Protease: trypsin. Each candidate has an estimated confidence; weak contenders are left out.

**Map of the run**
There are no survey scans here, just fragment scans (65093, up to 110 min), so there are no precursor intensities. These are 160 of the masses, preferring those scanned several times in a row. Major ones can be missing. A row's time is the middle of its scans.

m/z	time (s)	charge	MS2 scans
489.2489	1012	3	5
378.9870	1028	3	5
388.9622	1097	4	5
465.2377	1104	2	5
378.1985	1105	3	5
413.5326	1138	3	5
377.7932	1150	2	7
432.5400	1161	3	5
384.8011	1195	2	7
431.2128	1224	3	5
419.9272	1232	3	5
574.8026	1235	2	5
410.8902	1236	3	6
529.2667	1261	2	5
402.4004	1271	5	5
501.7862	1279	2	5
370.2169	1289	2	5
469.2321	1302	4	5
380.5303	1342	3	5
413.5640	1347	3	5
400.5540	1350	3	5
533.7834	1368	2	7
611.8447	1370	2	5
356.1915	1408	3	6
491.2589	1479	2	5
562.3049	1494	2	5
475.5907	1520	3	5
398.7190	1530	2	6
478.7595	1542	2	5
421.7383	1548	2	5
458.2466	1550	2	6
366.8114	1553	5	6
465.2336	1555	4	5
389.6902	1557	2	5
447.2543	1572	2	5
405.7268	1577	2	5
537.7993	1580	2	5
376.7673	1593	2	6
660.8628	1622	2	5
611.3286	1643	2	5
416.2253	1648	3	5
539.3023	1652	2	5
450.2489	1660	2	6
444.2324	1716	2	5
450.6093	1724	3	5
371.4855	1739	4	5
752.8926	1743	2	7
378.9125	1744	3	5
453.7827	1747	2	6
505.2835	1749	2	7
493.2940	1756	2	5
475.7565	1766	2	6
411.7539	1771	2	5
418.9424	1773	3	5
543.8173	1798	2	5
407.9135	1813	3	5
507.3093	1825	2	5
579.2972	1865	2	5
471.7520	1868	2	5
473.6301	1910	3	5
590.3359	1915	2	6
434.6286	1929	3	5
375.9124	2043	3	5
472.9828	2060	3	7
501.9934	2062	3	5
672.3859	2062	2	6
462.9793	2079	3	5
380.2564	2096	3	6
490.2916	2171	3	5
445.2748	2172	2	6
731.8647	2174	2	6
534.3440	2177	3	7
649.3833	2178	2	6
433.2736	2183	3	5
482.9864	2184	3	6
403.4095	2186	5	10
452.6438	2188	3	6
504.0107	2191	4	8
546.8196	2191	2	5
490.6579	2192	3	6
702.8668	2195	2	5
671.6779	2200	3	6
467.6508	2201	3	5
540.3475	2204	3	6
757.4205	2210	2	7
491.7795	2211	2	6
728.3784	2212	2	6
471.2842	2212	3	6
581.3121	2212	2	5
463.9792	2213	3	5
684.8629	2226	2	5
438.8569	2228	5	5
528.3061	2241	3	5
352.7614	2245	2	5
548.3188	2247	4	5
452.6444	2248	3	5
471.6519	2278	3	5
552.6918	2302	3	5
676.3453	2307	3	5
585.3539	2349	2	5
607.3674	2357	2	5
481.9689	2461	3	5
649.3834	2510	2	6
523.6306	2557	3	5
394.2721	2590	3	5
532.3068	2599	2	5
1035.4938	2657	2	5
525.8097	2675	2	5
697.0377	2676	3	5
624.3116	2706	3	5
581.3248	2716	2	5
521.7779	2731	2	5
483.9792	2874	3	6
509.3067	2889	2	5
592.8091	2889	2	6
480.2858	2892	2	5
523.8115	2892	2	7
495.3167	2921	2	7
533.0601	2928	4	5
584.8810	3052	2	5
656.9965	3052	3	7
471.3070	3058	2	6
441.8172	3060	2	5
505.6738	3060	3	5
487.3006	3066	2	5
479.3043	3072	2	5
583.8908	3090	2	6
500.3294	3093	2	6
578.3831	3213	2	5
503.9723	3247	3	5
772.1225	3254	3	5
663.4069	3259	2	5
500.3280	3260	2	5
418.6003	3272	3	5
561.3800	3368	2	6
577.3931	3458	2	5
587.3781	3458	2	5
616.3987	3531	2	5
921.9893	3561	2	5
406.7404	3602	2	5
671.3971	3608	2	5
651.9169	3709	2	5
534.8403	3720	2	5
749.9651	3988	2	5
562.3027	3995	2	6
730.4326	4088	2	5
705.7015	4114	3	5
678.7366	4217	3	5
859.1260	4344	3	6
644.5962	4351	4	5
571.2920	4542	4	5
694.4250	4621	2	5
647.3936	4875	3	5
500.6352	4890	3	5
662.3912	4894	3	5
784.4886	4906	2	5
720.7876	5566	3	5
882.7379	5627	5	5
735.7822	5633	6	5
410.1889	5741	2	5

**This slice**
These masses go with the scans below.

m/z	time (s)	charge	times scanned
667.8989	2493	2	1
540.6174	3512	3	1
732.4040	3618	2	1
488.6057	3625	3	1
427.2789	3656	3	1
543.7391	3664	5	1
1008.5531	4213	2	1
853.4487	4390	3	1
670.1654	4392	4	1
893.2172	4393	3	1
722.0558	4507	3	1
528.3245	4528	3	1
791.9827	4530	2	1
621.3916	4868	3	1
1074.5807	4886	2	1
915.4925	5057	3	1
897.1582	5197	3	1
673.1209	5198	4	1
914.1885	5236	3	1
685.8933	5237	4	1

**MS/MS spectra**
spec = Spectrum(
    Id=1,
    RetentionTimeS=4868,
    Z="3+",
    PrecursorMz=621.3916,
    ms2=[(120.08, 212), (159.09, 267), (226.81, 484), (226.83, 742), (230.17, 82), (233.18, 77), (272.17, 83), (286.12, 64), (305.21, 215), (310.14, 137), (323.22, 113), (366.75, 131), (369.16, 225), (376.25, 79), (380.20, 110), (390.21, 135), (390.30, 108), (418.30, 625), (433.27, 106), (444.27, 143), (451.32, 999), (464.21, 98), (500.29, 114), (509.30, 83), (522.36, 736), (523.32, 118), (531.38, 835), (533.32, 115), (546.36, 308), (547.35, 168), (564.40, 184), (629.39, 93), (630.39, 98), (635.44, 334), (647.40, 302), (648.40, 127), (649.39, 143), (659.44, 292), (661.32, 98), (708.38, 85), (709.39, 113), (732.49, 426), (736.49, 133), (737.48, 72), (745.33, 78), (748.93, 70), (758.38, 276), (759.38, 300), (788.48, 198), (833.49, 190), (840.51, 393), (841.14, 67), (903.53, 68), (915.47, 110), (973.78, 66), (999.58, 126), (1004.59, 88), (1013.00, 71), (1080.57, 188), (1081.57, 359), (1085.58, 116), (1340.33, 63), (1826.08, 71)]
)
Best hit: (tmtpro)-QLLEQTLPAIK(tmtpro)
Confidence: high
Identified fragments:
305.21: intact tag
366.75: y4^2
433.27: b1
451.32: y1
546.36: b2
564.40: y2
635.44: y3
659.44: b3
732.49: y4
788.48: b4
999.58: b6-18

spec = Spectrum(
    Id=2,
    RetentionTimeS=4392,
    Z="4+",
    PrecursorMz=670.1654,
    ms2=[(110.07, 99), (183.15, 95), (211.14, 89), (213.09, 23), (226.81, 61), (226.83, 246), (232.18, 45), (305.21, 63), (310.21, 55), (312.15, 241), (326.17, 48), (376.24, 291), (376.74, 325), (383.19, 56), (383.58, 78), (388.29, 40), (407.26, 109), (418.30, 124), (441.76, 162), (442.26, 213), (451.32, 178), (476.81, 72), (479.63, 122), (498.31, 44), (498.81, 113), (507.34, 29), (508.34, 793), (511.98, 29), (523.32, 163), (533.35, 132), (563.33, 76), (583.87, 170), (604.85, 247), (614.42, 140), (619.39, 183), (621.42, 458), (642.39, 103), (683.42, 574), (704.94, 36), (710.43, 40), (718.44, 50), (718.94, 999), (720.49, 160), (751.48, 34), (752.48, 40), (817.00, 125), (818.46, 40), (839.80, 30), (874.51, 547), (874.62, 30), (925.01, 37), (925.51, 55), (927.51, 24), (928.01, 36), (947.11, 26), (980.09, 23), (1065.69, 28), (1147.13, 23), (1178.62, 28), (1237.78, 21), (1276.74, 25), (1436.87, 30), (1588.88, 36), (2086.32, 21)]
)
Best hit: (tmtpro)-SK(tmtpro)QLTAQAPVDPIVLGK(tmtpro)
Confidence: high
Identified fragments:
183.15: internal PI-28
211.14: internal PI
213.09: internal DP
305.21: intact tag
310.21: internal PIV
312.15: internal PVD
326.17: internal DPI
383.19: internal APVD
451.32: y1
476.81: b3^2
508.34: y2
533.35: b4^2
583.87: b5^2
619.39: b6^2
621.42: y3
683.42: b7^2
710.43: b8-17^2
718.94: b8^2
720.49: y4
817.00: b10^2
874.51: b11^2
1065.69: b4
1237.78: b6
1436.87: b8

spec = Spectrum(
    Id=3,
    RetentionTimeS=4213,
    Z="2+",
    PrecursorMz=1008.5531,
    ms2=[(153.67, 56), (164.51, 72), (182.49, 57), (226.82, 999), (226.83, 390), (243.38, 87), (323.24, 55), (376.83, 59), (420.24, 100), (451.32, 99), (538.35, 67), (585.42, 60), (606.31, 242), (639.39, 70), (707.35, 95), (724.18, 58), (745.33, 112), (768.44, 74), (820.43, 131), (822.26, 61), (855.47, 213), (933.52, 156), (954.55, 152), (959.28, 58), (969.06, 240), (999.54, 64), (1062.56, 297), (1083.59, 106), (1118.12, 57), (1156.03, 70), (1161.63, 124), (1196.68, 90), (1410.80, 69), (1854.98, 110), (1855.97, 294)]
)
Best hit: (tmtpro)-DADTLLEVSETSK(tmtpro)
Confidence: high
Identified fragments:
420.24: b1
451.32: y1
538.35: y2
606.31: b3
639.39: y3
707.35: b4
768.44: y4
820.43: b5
855.47: y5
933.52: b6
954.55: y6
999.54: parent-18^2
1062.56: b7
1083.59: y7
1161.63: b8
1196.68: y8
1410.80: y10

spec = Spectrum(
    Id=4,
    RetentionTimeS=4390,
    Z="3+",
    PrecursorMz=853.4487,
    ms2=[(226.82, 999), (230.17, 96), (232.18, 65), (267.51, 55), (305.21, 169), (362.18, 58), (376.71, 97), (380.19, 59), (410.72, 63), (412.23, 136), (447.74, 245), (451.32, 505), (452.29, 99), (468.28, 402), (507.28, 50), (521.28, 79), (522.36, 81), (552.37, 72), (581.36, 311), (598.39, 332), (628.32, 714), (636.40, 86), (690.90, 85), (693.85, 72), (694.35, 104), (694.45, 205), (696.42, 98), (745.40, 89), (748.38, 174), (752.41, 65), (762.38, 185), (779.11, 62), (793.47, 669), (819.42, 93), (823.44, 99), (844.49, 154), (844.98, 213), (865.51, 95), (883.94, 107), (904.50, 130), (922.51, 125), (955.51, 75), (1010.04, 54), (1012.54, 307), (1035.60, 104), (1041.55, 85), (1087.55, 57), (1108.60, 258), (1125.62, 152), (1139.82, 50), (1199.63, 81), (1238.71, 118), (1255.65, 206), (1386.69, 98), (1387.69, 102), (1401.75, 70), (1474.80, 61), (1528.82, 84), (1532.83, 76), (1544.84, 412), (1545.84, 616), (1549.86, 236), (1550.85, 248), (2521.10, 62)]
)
Best hit: (tmtpro)-FYHAAFVDMHLEPGSTK(tmtpro)
Confidence: high
Identified fragments:
305.21: intact tag
362.18: internal HLE-18
376.71: b3^2
380.19: internal HLE
412.23: b4^2
447.74: b5^2
451.32: y1
452.29: b1
521.28: b6^2
552.37: y2
628.32: b8^2
693.85: b9^2
694.35: b9^2+i
696.42: y4
752.41: b3
762.38: b10^2
793.47: y5
823.44: b4
904.50: y6-18
922.51: y6
1035.60: y7
1041.55: b6
1255.65: b8
1386.69: b9
1387.69: b9+i
Apparently also in the isolation window: (tmtpro)-YLLGNQDFK(tmtpro), charge 2, m/z 853.49; its peaks: b2 581.36, y2 598.39, b3 694.45, b5 865.51, y5 955.51, y6 1012.54, b7 1108.60, y7 1125.62, y8 1238.71

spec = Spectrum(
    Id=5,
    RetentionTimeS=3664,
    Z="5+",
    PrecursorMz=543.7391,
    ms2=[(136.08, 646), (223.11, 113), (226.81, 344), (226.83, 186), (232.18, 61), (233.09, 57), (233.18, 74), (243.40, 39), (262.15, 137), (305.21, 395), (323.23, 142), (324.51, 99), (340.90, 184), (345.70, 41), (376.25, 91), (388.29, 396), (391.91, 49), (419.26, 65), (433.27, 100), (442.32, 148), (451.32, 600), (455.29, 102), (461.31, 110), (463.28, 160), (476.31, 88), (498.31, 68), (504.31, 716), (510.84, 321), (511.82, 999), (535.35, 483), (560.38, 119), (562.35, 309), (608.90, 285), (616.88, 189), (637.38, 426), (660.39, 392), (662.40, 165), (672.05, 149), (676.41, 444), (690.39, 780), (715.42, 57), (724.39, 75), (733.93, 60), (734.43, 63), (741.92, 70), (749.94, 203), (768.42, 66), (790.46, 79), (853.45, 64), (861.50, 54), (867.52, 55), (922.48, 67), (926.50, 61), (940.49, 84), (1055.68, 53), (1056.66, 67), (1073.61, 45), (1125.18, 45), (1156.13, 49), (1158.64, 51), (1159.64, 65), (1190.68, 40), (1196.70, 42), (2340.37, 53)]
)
Best hit: (tmtpro)-SAVLEK(tmtpro)DFPVHK(tmtpro)K(tmtpro)
Confidence: high
Identified fragments:
305.21: intact tag
340.90: y3^3
442.32: y2^2
451.32: y1
455.29: y6^3
463.28: b2
510.84: y3^2
560.38: y4^2
562.35: b3
608.90: y5^2
676.41: b7^2
749.94: b8^2
790.46: internal LEK(tmtpro)D
Apparently also in the isolation window: (tmtpro)-AGAWYSYK(tmtpro)GEK(tmtpro), charge 4, m/z 543.81; its peaks: b2 433.27, b3 504.31, y3 637.38, b4 690.39, b5 853.45, b6 940.49

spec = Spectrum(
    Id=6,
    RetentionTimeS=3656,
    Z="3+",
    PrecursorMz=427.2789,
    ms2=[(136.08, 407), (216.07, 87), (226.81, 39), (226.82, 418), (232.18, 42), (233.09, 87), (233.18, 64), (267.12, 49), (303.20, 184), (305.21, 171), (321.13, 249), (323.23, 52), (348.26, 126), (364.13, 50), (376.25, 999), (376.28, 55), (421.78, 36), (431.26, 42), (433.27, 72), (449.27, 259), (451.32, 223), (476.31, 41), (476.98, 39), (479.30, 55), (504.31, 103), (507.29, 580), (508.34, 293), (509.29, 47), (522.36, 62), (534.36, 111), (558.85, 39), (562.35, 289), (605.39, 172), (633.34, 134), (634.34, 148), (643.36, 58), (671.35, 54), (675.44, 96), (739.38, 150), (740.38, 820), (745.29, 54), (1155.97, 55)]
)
Best hit: (tmtpro)-GSLLPGK(tmtpro)
Confidence: fairly high
Close rivals: (tmtpro)-GSILPGK(tmtpro), very low
Identified fragments, assuming the first:
303.20: y3^2
305.21: intact tag
431.26: b2-18
449.27: b2
451.32: y1
508.34: y2
534.36: a3
562.35: b3
605.39: y3
675.44: b4

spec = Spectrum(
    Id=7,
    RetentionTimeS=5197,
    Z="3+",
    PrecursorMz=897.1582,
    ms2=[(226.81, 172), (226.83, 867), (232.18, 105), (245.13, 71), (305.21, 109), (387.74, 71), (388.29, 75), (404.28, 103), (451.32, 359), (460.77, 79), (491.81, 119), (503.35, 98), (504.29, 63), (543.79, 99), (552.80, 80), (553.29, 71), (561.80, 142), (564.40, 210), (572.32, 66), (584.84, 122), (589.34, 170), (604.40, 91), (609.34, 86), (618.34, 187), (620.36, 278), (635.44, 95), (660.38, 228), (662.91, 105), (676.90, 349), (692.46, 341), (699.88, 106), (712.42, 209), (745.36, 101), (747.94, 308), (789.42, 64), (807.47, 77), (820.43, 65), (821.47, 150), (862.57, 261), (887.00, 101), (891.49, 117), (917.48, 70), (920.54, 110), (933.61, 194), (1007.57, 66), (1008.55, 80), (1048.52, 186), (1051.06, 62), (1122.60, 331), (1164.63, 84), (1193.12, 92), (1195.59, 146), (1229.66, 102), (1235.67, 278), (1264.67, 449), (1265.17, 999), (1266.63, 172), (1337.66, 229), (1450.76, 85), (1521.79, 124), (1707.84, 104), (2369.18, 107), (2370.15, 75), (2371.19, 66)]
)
Best hit: (tmtpro)-GTSK(tmtpro)GEAIAAFMQEAPFIGR
Confidence: high
Identified fragments:
305.21: intact tag
491.81: b4^2
572.32: y5-17
584.84: b6^2
589.34: y5
620.36: b7^2
660.38: y6
676.90: b8^2
712.42: b9^2
747.94: b10^2
789.42: y7
821.47: b11^2
887.00: b12^2
891.49: parent-17^3
917.48: y8
1048.52: y9
1051.06: b15^2
1164.63: y19^2
1195.59: y10
1229.66: b18^2
1266.63: y11
1337.66: y12
1450.76: y13
1521.79: y14
1707.84: y16
Apparently also in the isolation window: (tmtpro)-VVTSTQSDIYSATVAGIGALK(tmtpro), charge 3, m/z 897.18; its peaks: y1 451.32, b2 503.35, y2 564.40, b3 604.40, y3 635.44, y4 692.46, y6 862.57, b6 920.54, y7 933.61, b7 1007.57, b8 1122.60, b9 1235.67

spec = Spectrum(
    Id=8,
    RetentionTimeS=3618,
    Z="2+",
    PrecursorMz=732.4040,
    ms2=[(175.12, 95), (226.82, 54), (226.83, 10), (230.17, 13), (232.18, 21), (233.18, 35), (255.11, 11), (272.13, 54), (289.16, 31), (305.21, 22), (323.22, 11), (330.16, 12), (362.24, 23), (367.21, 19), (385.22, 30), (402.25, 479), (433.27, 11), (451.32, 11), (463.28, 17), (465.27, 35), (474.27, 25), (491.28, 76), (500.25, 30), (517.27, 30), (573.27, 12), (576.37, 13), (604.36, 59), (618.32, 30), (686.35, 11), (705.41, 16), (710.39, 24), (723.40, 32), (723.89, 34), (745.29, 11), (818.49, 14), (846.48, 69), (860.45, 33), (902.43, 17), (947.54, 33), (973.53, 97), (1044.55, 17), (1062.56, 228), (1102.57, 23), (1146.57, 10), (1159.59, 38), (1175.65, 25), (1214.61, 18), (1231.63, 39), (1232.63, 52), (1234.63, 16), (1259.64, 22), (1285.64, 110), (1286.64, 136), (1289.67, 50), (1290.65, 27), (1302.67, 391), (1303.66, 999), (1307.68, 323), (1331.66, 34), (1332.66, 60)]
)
Best hit: (tmtpro)-GELEITDINR
Confidence: fairly high
Identified fragments:
175.12: y1
272.13: y2-17
289.16: y2
305.21: intact tag
330.16: internal ITD
362.24: b1
385.22: y3-17
402.25: y3
463.28: a2
491.28: b2
500.25: y4-17
517.27: y4
576.37: a3
604.36: b3
618.32: y5
723.40: parent-18^2
723.89: parent-17^2
818.49: a5
846.48: b5
860.45: y7
947.54: b6
973.53: y8
1044.55: b7-18
1062.56: b7
1102.57: y9
1175.65: b8

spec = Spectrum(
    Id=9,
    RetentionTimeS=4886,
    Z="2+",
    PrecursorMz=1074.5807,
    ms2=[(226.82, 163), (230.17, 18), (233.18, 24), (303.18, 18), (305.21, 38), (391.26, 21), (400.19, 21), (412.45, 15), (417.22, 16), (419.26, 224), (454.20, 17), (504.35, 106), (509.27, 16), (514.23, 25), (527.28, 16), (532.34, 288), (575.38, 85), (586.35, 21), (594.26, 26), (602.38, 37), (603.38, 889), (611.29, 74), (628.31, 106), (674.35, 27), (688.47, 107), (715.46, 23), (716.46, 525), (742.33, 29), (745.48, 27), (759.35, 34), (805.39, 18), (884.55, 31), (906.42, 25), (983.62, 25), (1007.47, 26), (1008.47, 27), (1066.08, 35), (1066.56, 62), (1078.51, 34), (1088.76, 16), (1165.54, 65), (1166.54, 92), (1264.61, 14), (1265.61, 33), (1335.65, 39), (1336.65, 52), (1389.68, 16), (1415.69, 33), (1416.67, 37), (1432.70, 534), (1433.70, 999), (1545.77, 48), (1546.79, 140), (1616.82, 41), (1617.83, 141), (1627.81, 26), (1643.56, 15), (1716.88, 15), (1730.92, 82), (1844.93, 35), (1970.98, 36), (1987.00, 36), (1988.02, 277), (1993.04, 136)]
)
Best hit: (tmtpro)-NLAIPAVSATFMPNNQR
Confidence: high
Identified fragments:
303.18: y2
305.21: intact tag
391.26: a1
400.19: y3-17
417.22: y3
419.26: b1
454.20: internal PNNQ
504.35: a2
514.23: y4-17
527.28: internal PAVSAT
532.34: b2
575.38: a3
586.35: b3-17
603.38: b3
611.29: y5-17
628.31: y5
688.47: a4
716.46: b4
742.33: y6-17
759.35: y6
884.55: b6
906.42: y7
983.62: b7
1007.47: y8
1008.47: y8+i
1066.08: parent-17^2
1078.51: y9
1165.54: y10
1166.54: y10+i
1264.61: y11
1335.65: y12
1336.65: y12+i
1432.70: y13
1545.77: y14
1616.82: y15

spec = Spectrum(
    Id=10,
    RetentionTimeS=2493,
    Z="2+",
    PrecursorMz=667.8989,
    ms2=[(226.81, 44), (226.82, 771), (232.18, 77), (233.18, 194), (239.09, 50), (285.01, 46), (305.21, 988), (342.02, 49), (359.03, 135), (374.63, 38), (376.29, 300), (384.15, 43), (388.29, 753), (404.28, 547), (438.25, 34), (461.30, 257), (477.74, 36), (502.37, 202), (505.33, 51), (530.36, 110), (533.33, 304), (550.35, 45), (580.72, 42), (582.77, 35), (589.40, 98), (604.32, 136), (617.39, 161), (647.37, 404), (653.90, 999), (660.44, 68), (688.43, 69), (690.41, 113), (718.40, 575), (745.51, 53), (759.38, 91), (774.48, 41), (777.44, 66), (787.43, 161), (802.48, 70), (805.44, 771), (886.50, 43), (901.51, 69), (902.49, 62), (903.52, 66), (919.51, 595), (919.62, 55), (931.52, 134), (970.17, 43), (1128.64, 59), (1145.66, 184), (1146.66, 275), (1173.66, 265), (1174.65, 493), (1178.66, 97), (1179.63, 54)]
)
Best hit: unassigned

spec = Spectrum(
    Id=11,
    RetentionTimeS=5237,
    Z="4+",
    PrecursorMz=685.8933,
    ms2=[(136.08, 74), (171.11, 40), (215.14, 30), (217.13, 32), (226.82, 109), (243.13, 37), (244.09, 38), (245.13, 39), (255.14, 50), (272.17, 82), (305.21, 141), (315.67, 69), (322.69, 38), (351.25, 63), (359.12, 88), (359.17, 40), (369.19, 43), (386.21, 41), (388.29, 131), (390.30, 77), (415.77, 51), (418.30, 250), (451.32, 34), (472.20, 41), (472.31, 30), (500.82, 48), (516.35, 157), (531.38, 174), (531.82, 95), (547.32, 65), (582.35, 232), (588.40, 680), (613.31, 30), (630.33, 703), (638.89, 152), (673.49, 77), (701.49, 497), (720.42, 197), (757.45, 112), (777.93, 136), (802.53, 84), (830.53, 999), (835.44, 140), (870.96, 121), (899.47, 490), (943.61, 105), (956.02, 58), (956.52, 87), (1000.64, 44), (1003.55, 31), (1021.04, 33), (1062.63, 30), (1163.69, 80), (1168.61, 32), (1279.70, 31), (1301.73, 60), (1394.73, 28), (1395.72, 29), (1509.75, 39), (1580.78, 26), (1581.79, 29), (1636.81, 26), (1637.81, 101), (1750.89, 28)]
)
Best hit: (tmtpro)-ILGLEIGADDYITK(tmtpro)PFNPR
Confidence: high
Identified fragments:
136.08: immonium Y
171.11: internal LG
215.14: internal IT
217.13: internal PF-28
243.13: internal LE
244.09: internal GAD
245.13: internal PF
255.14: y2-17
272.17: y2
305.21: intact tag
315.67: y5^2
359.12: internal GADD
359.17: internal PFN
369.19: y3-17
386.21: y3
390.30: a1
418.30: b1
531.38: b2
531.82: y6^2
582.35: y7^2
588.40: b3
613.31: y5-17
630.33: y5
638.89: y8^2
673.49: a4
701.49: b4
720.42: y9^2
777.93: y10^2
802.53: a5
830.53: b5
835.44: y11^2
870.96: y12^2
899.47: y13^2
943.61: b6
956.02: y14^2
956.52: y14^2+i
1000.64: b7
1062.63: y6
1163.69: y7
1301.73: b10

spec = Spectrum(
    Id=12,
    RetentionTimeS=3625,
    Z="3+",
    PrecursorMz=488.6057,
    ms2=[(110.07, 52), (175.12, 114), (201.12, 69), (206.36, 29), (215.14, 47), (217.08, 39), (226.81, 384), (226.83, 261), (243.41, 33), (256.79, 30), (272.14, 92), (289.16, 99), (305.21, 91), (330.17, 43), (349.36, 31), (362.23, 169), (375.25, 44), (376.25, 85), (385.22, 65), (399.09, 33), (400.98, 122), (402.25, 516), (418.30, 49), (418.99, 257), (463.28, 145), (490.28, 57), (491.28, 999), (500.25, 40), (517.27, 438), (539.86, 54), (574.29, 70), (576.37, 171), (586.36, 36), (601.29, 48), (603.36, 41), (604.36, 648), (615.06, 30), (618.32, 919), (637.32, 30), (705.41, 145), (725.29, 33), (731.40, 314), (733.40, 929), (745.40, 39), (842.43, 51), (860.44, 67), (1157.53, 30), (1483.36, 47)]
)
The same neutral mass as scan 8, at another charge and at about the same time. Shared peaks include scan 8's b2, b3, y1, y2, y3, y4, y5 and y7.
Best hit: (tmtpro)-GELEITDINR
Confidence: fairly high
Identified fragments:
175.12: y1
215.14: internal IT
217.08: internal TD
272.14: y2-17
289.16: y2
305.21: intact tag
330.17: internal ITD
362.23: b1
385.22: y3-17
402.25: y3
463.28: a2
491.28: b2
500.25: y4-17
517.27: y4
576.37: a3
601.29: y5-17
604.36: b3
618.32: y5
705.41: a4
731.40: y6
733.40: b4
842.43: y7-18
860.44: y7

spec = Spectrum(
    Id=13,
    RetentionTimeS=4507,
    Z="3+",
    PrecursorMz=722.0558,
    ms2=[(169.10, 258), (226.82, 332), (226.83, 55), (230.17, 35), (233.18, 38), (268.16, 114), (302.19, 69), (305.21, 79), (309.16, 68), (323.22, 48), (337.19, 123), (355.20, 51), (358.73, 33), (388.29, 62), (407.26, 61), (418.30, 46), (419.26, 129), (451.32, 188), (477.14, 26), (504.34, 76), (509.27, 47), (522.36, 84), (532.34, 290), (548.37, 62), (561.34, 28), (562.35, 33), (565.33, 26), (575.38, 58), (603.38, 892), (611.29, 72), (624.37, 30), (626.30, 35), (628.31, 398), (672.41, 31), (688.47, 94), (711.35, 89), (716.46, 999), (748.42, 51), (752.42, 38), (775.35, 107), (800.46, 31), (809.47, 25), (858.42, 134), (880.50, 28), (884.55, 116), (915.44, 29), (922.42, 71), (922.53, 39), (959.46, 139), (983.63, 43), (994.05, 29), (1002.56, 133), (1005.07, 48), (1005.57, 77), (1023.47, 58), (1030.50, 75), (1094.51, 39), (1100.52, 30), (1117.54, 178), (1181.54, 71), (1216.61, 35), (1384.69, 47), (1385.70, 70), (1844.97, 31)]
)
Against scan 9, the neutral mass is about 16.00 Da heavier. Recurring here: that scan's b1, b2, b3, b4, b6, b7 and y5. Moved by the same mass: scan 9's y6 to 775.35, y7 to 922.42, y8 to 1023.47, y9 to 1094.51, y10 to 1181.54.
Best hit: (tmtpro)-NLAIPAVSATFM(ox)PNNQR
Confidence: high
Identified fragments:
169.10: internal PA
268.16: internal PAV
305.21: intact tag
355.20: internal PAVS
419.26: b1
504.34: a2
532.34: b2
575.38: a3
603.38: b3
611.29: y5-17
628.31: y5
688.47: a4
711.35: y6-64
716.46: b4
775.35: y6
858.42: y7-64
884.55: b6
922.42: y7
959.46: y8-64
983.63: b7
1023.47: y8
1030.50: y9-64
1094.51: y9
1117.54: y10-64
1181.54: y10
1216.61: y11-64
1384.69: y13-64
1385.70: y13-64+i

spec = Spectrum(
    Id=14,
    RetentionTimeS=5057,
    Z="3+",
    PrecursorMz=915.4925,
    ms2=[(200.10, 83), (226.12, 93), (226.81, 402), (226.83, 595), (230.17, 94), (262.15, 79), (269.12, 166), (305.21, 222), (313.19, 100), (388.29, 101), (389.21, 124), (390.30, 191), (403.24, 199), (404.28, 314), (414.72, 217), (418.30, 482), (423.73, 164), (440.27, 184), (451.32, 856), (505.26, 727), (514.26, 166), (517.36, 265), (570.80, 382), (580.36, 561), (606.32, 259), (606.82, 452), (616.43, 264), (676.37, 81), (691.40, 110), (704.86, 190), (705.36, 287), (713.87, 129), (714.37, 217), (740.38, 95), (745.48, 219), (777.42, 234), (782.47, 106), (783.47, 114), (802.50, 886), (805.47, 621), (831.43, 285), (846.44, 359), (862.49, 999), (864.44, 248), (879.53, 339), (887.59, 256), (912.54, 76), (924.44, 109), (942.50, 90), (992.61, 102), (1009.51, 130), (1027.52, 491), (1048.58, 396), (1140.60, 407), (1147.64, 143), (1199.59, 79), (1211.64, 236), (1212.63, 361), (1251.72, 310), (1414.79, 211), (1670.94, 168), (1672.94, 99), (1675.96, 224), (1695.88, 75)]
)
Best hit: (tmtpro)-WANTSYLAQSAVVWGPQEK(tmtpro) at M+1
Confidence: high
Identified fragments:
305.21: intact tag
313.19: internal LAQ
403.24: y4^2
451.32: y1
580.36: y2
676.37: b3
691.40: y3-17
777.42: b4
805.47: y4
846.44: b5-18
862.49: y5
1009.51: b6-18
1027.52: b6
1048.58: y6
1140.60: b7
1147.64: y7
1211.64: b8
1212.63: b8+i
1695.88: b13

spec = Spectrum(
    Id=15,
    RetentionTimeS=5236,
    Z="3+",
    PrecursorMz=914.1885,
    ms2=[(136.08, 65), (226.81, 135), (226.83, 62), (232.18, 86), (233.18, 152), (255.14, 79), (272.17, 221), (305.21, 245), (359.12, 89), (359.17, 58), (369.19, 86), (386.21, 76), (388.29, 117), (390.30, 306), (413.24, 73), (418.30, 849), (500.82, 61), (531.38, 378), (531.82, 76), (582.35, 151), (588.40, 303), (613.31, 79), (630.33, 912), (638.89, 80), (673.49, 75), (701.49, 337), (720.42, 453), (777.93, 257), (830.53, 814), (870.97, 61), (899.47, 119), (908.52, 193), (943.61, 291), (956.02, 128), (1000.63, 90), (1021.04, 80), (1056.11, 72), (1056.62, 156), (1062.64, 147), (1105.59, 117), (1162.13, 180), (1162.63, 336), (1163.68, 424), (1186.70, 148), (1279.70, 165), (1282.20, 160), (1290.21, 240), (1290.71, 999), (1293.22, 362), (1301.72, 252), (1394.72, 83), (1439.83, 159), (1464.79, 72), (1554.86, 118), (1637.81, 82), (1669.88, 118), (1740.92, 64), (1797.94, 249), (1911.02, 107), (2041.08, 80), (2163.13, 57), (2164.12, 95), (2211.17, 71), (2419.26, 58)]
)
Same neutral mass as scan 11, at another charge and at about the same time. Recurring here: scan 11's y7, y7^2, y8^2, y9^2, y10^2, y12^2, y13^2 and y14^2.
Best hit: (tmtpro)-ILGLEIGADDYITK(tmtpro)PFNPR
Confidence: high
Identified fragments:
136.08: immonium Y
255.14: y2-17
272.17: y2
305.21: intact tag
359.12: internal GADD
359.17: internal PFN
369.19: y3-17
386.21: y3
390.30: a1
413.24: internal LGLE
418.30: b1
531.38: b2
531.82: y6^2
582.35: y7^2
588.40: b3
613.31: y5-17
630.33: y5
638.89: y8^2
673.49: a4
701.49: b4
720.42: y9^2
777.93: y10^2
830.53: b5
870.97: y12^2
899.47: y13^2
908.52: parent-17^3
943.61: b6
956.02: y14^2
1000.63: b7
1056.11: b14^2
1056.62: b14^2+i
1062.64: y6
1105.59: y17^2
1162.13: y18^2
1162.63: y18^2+i
1163.68: y7
1186.70: b9
1301.72: b10
1439.83: y9
1464.79: b11
1554.86: y10
1669.88: y11
1740.92: y12
1797.94: y13
1911.02: y14

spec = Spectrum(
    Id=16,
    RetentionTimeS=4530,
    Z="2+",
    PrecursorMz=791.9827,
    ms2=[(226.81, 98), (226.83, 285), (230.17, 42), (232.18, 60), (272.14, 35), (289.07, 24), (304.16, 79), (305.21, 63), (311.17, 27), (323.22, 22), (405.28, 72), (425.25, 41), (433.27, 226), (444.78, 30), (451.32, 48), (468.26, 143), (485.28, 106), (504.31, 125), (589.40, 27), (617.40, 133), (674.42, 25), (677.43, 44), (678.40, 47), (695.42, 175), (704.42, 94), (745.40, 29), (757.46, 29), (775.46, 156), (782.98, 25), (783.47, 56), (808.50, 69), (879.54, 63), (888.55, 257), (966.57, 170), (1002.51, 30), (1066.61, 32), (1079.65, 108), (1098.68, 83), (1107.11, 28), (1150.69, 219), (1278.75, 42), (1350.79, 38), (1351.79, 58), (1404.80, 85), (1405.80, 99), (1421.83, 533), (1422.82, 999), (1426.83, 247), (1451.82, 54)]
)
Best hit: (tmtpro)-QALSALPLPVNR
Confidence: high
Identified fragments:
272.14: y2-17
305.21: intact tag
311.17: internal PVN
405.28: a1
433.27: b1
468.26: y4-17
485.28: y4
504.31: b2
589.40: a3
617.40: b3
678.40: y6-17
695.42: y6
704.42: b4
757.46: b5-18
775.46: b5
782.98: parent-18^2
783.47: parent-17^2
808.50: y7
879.54: y8
888.55: b6
966.57: y9
1079.65: y10
1098.68: b8
1150.69: y11

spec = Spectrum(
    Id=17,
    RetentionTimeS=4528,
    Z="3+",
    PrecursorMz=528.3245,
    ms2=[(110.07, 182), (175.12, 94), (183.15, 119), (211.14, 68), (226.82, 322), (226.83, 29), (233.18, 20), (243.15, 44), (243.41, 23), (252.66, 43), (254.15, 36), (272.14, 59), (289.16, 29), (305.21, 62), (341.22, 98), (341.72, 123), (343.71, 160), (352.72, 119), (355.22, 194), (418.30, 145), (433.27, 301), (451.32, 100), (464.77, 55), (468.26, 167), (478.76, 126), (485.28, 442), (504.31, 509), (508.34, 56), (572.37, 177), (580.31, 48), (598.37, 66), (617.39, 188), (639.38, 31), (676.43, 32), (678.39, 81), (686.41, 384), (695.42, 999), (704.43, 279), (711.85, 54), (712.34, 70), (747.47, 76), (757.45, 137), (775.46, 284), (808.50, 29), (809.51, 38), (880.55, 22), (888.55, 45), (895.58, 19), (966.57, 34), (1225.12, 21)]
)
The same neutral mass as scan 16, in a different charge state and at about the same time. The peaks in common include scan 16's b3, b4, b5, b6, y4, y6, y7 and y9.
Best hit: (tmtpro)-QALSALPLPVNR
Confidence: high
Identified fragments:
175.12: y1
183.15: internal LP-28
211.14: internal LP
243.15: y4^2
272.14: y2-17
289.16: y2
305.21: intact tag
433.27: b1
468.26: y4-17
485.28: y4
504.31: b2
598.37: y5
617.39: b3
676.43: a4
678.39: y6-17
686.41: b4-18
695.42: y6
704.43: b4
747.47: a5
757.45: b5-18
775.46: b5
808.50: y7
888.55: b6
966.57: y9

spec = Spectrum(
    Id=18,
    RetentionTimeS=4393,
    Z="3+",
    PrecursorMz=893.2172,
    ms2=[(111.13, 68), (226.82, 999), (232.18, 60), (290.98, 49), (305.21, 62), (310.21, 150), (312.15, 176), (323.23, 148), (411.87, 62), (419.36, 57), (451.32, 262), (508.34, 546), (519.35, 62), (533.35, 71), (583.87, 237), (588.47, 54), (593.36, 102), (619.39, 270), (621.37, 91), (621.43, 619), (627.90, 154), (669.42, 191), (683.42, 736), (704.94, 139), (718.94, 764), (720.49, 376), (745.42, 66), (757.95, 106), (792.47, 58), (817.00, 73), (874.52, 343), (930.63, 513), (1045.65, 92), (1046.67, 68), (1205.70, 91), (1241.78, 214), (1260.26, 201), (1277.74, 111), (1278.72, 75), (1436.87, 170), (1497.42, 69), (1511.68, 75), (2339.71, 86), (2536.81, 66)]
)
The same neutral mass as scan 2, in a different charge state and at about the same time. The peaks in common include that scan's b8, b8^2, b10^2, b11^2, y1, y2, y3 and y4.
Best hit: (tmtpro)-SK(tmtpro)QLTAQAPVDPIVLGK(tmtpro)
Confidence: high
Identified fragments:
305.21: intact tag
310.21: internal PIV
312.15: internal PVD
451.32: y1
508.34: y2
533.35: b4^2
583.87: b5^2
619.39: b6^2
621.43: y3
683.42: b7^2
718.94: b8^2
720.49: y4
817.00: b10^2
874.52: b11^2
930.63: y6
1045.65: y7
1241.78: y9
1436.87: b8

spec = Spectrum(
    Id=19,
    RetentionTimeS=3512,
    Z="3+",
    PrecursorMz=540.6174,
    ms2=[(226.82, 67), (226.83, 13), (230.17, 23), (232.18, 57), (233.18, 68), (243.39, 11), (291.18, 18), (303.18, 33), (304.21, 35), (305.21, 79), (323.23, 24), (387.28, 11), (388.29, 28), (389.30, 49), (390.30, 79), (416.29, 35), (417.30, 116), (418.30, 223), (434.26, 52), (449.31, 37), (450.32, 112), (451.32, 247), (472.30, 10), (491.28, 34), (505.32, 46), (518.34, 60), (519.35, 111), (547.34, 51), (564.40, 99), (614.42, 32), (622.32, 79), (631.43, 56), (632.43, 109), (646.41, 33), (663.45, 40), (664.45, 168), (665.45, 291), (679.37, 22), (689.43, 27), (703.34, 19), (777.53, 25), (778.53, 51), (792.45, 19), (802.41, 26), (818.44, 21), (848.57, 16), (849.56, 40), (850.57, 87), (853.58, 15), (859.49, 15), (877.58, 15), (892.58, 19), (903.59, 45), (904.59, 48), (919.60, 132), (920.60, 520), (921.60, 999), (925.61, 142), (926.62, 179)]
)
Best hit: (tmtpro)-EGMPVVADVDQR
Confidence: fairly high
Identified fragments:
303.18: y2
305.21: intact tag
434.26: b1
491.28: b2
622.32: b3
703.34: y6
802.41: y7
818.44: b5

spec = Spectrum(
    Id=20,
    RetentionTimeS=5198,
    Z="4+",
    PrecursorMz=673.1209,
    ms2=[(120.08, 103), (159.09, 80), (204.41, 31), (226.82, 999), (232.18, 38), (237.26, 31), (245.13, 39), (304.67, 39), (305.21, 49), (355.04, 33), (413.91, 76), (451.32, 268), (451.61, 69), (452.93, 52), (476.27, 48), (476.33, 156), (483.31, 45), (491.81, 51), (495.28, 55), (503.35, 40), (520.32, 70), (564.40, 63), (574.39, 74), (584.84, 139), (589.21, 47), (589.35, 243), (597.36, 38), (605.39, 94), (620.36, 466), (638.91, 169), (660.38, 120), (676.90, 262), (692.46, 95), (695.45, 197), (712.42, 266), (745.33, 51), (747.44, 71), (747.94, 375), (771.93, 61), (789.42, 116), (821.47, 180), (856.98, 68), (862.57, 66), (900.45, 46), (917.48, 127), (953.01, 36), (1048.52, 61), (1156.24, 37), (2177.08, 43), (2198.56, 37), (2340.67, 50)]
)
Same neutral mass as scan 7, at another charge and at about the same time. The peaks in common include that scan's b9^2, b10^2, b11^2, y5, y6, y7, y8 and y9.
Best hit: (tmtpro)-GTSK(tmtpro)GEAIAAFMQEAPFIGR
Confidence: high
Identified fragments:
120.08: immonium F
245.13: internal PF
305.21: intact tag
491.81: b4^2
520.32: b5^2
584.84: b6^2
589.35: y5
620.36: b7^2
660.38: y6
676.90: b8^2
712.42: b9^2
747.94: b10^2
789.42: y7
821.47: b11^2
900.45: y8-17
917.48: y8
1048.52: y9

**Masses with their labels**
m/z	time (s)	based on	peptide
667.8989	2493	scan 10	not assigned
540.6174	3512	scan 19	(tmtpro)-EGMPVVADVDQR
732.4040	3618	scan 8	(tmtpro)-GELEITDINR
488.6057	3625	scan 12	(tmtpro)-GELEITDINR
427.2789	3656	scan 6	(tmtpro)-GSLLPGK(tmtpro)
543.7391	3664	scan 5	(tmtpro)-SAVLEK(tmtpro)DFPVHK(tmtpro)K(tmtpro)
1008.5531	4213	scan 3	(tmtpro)-DADTLLEVSETSK(tmtpro)
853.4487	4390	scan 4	(tmtpro)-FYHAAFVDMHLEPGSTK(tmtpro)
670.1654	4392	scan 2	(tmtpro)-SK(tmtpro)QLTAQAPVDPIVLGK(tmtpro)
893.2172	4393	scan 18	(tmtpro)-SK(tmtpro)QLTAQAPVDPIVLGK(tmtpro)
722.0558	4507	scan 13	(tmtpro)-NLAIPAVSATFM(ox)PNNQR
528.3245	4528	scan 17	(tmtpro)-QALSALPLPVNR
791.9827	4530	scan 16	(tmtpro)-QALSALPLPVNR
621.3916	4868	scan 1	(tmtpro)-QLLEQTLPAIK(tmtpro)
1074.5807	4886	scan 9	(tmtpro)-NLAIPAVSATFMPNNQR
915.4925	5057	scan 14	(tmtpro)-WANTSYLAQSAVVWGPQEK(tmtpro) at M+1
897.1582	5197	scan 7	(tmtpro)-GTSK(tmtpro)GEAIAAFMQEAPFIGR
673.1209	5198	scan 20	(tmtpro)-GTSK(tmtpro)GEAIAAFMQEAPFIGR
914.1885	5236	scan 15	(tmtpro)-ILGLEIGADDYITK(tmtpro)PFNPR
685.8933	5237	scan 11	(tmtpro)-ILGLEIGADDYITK(tmtpro)PFNPR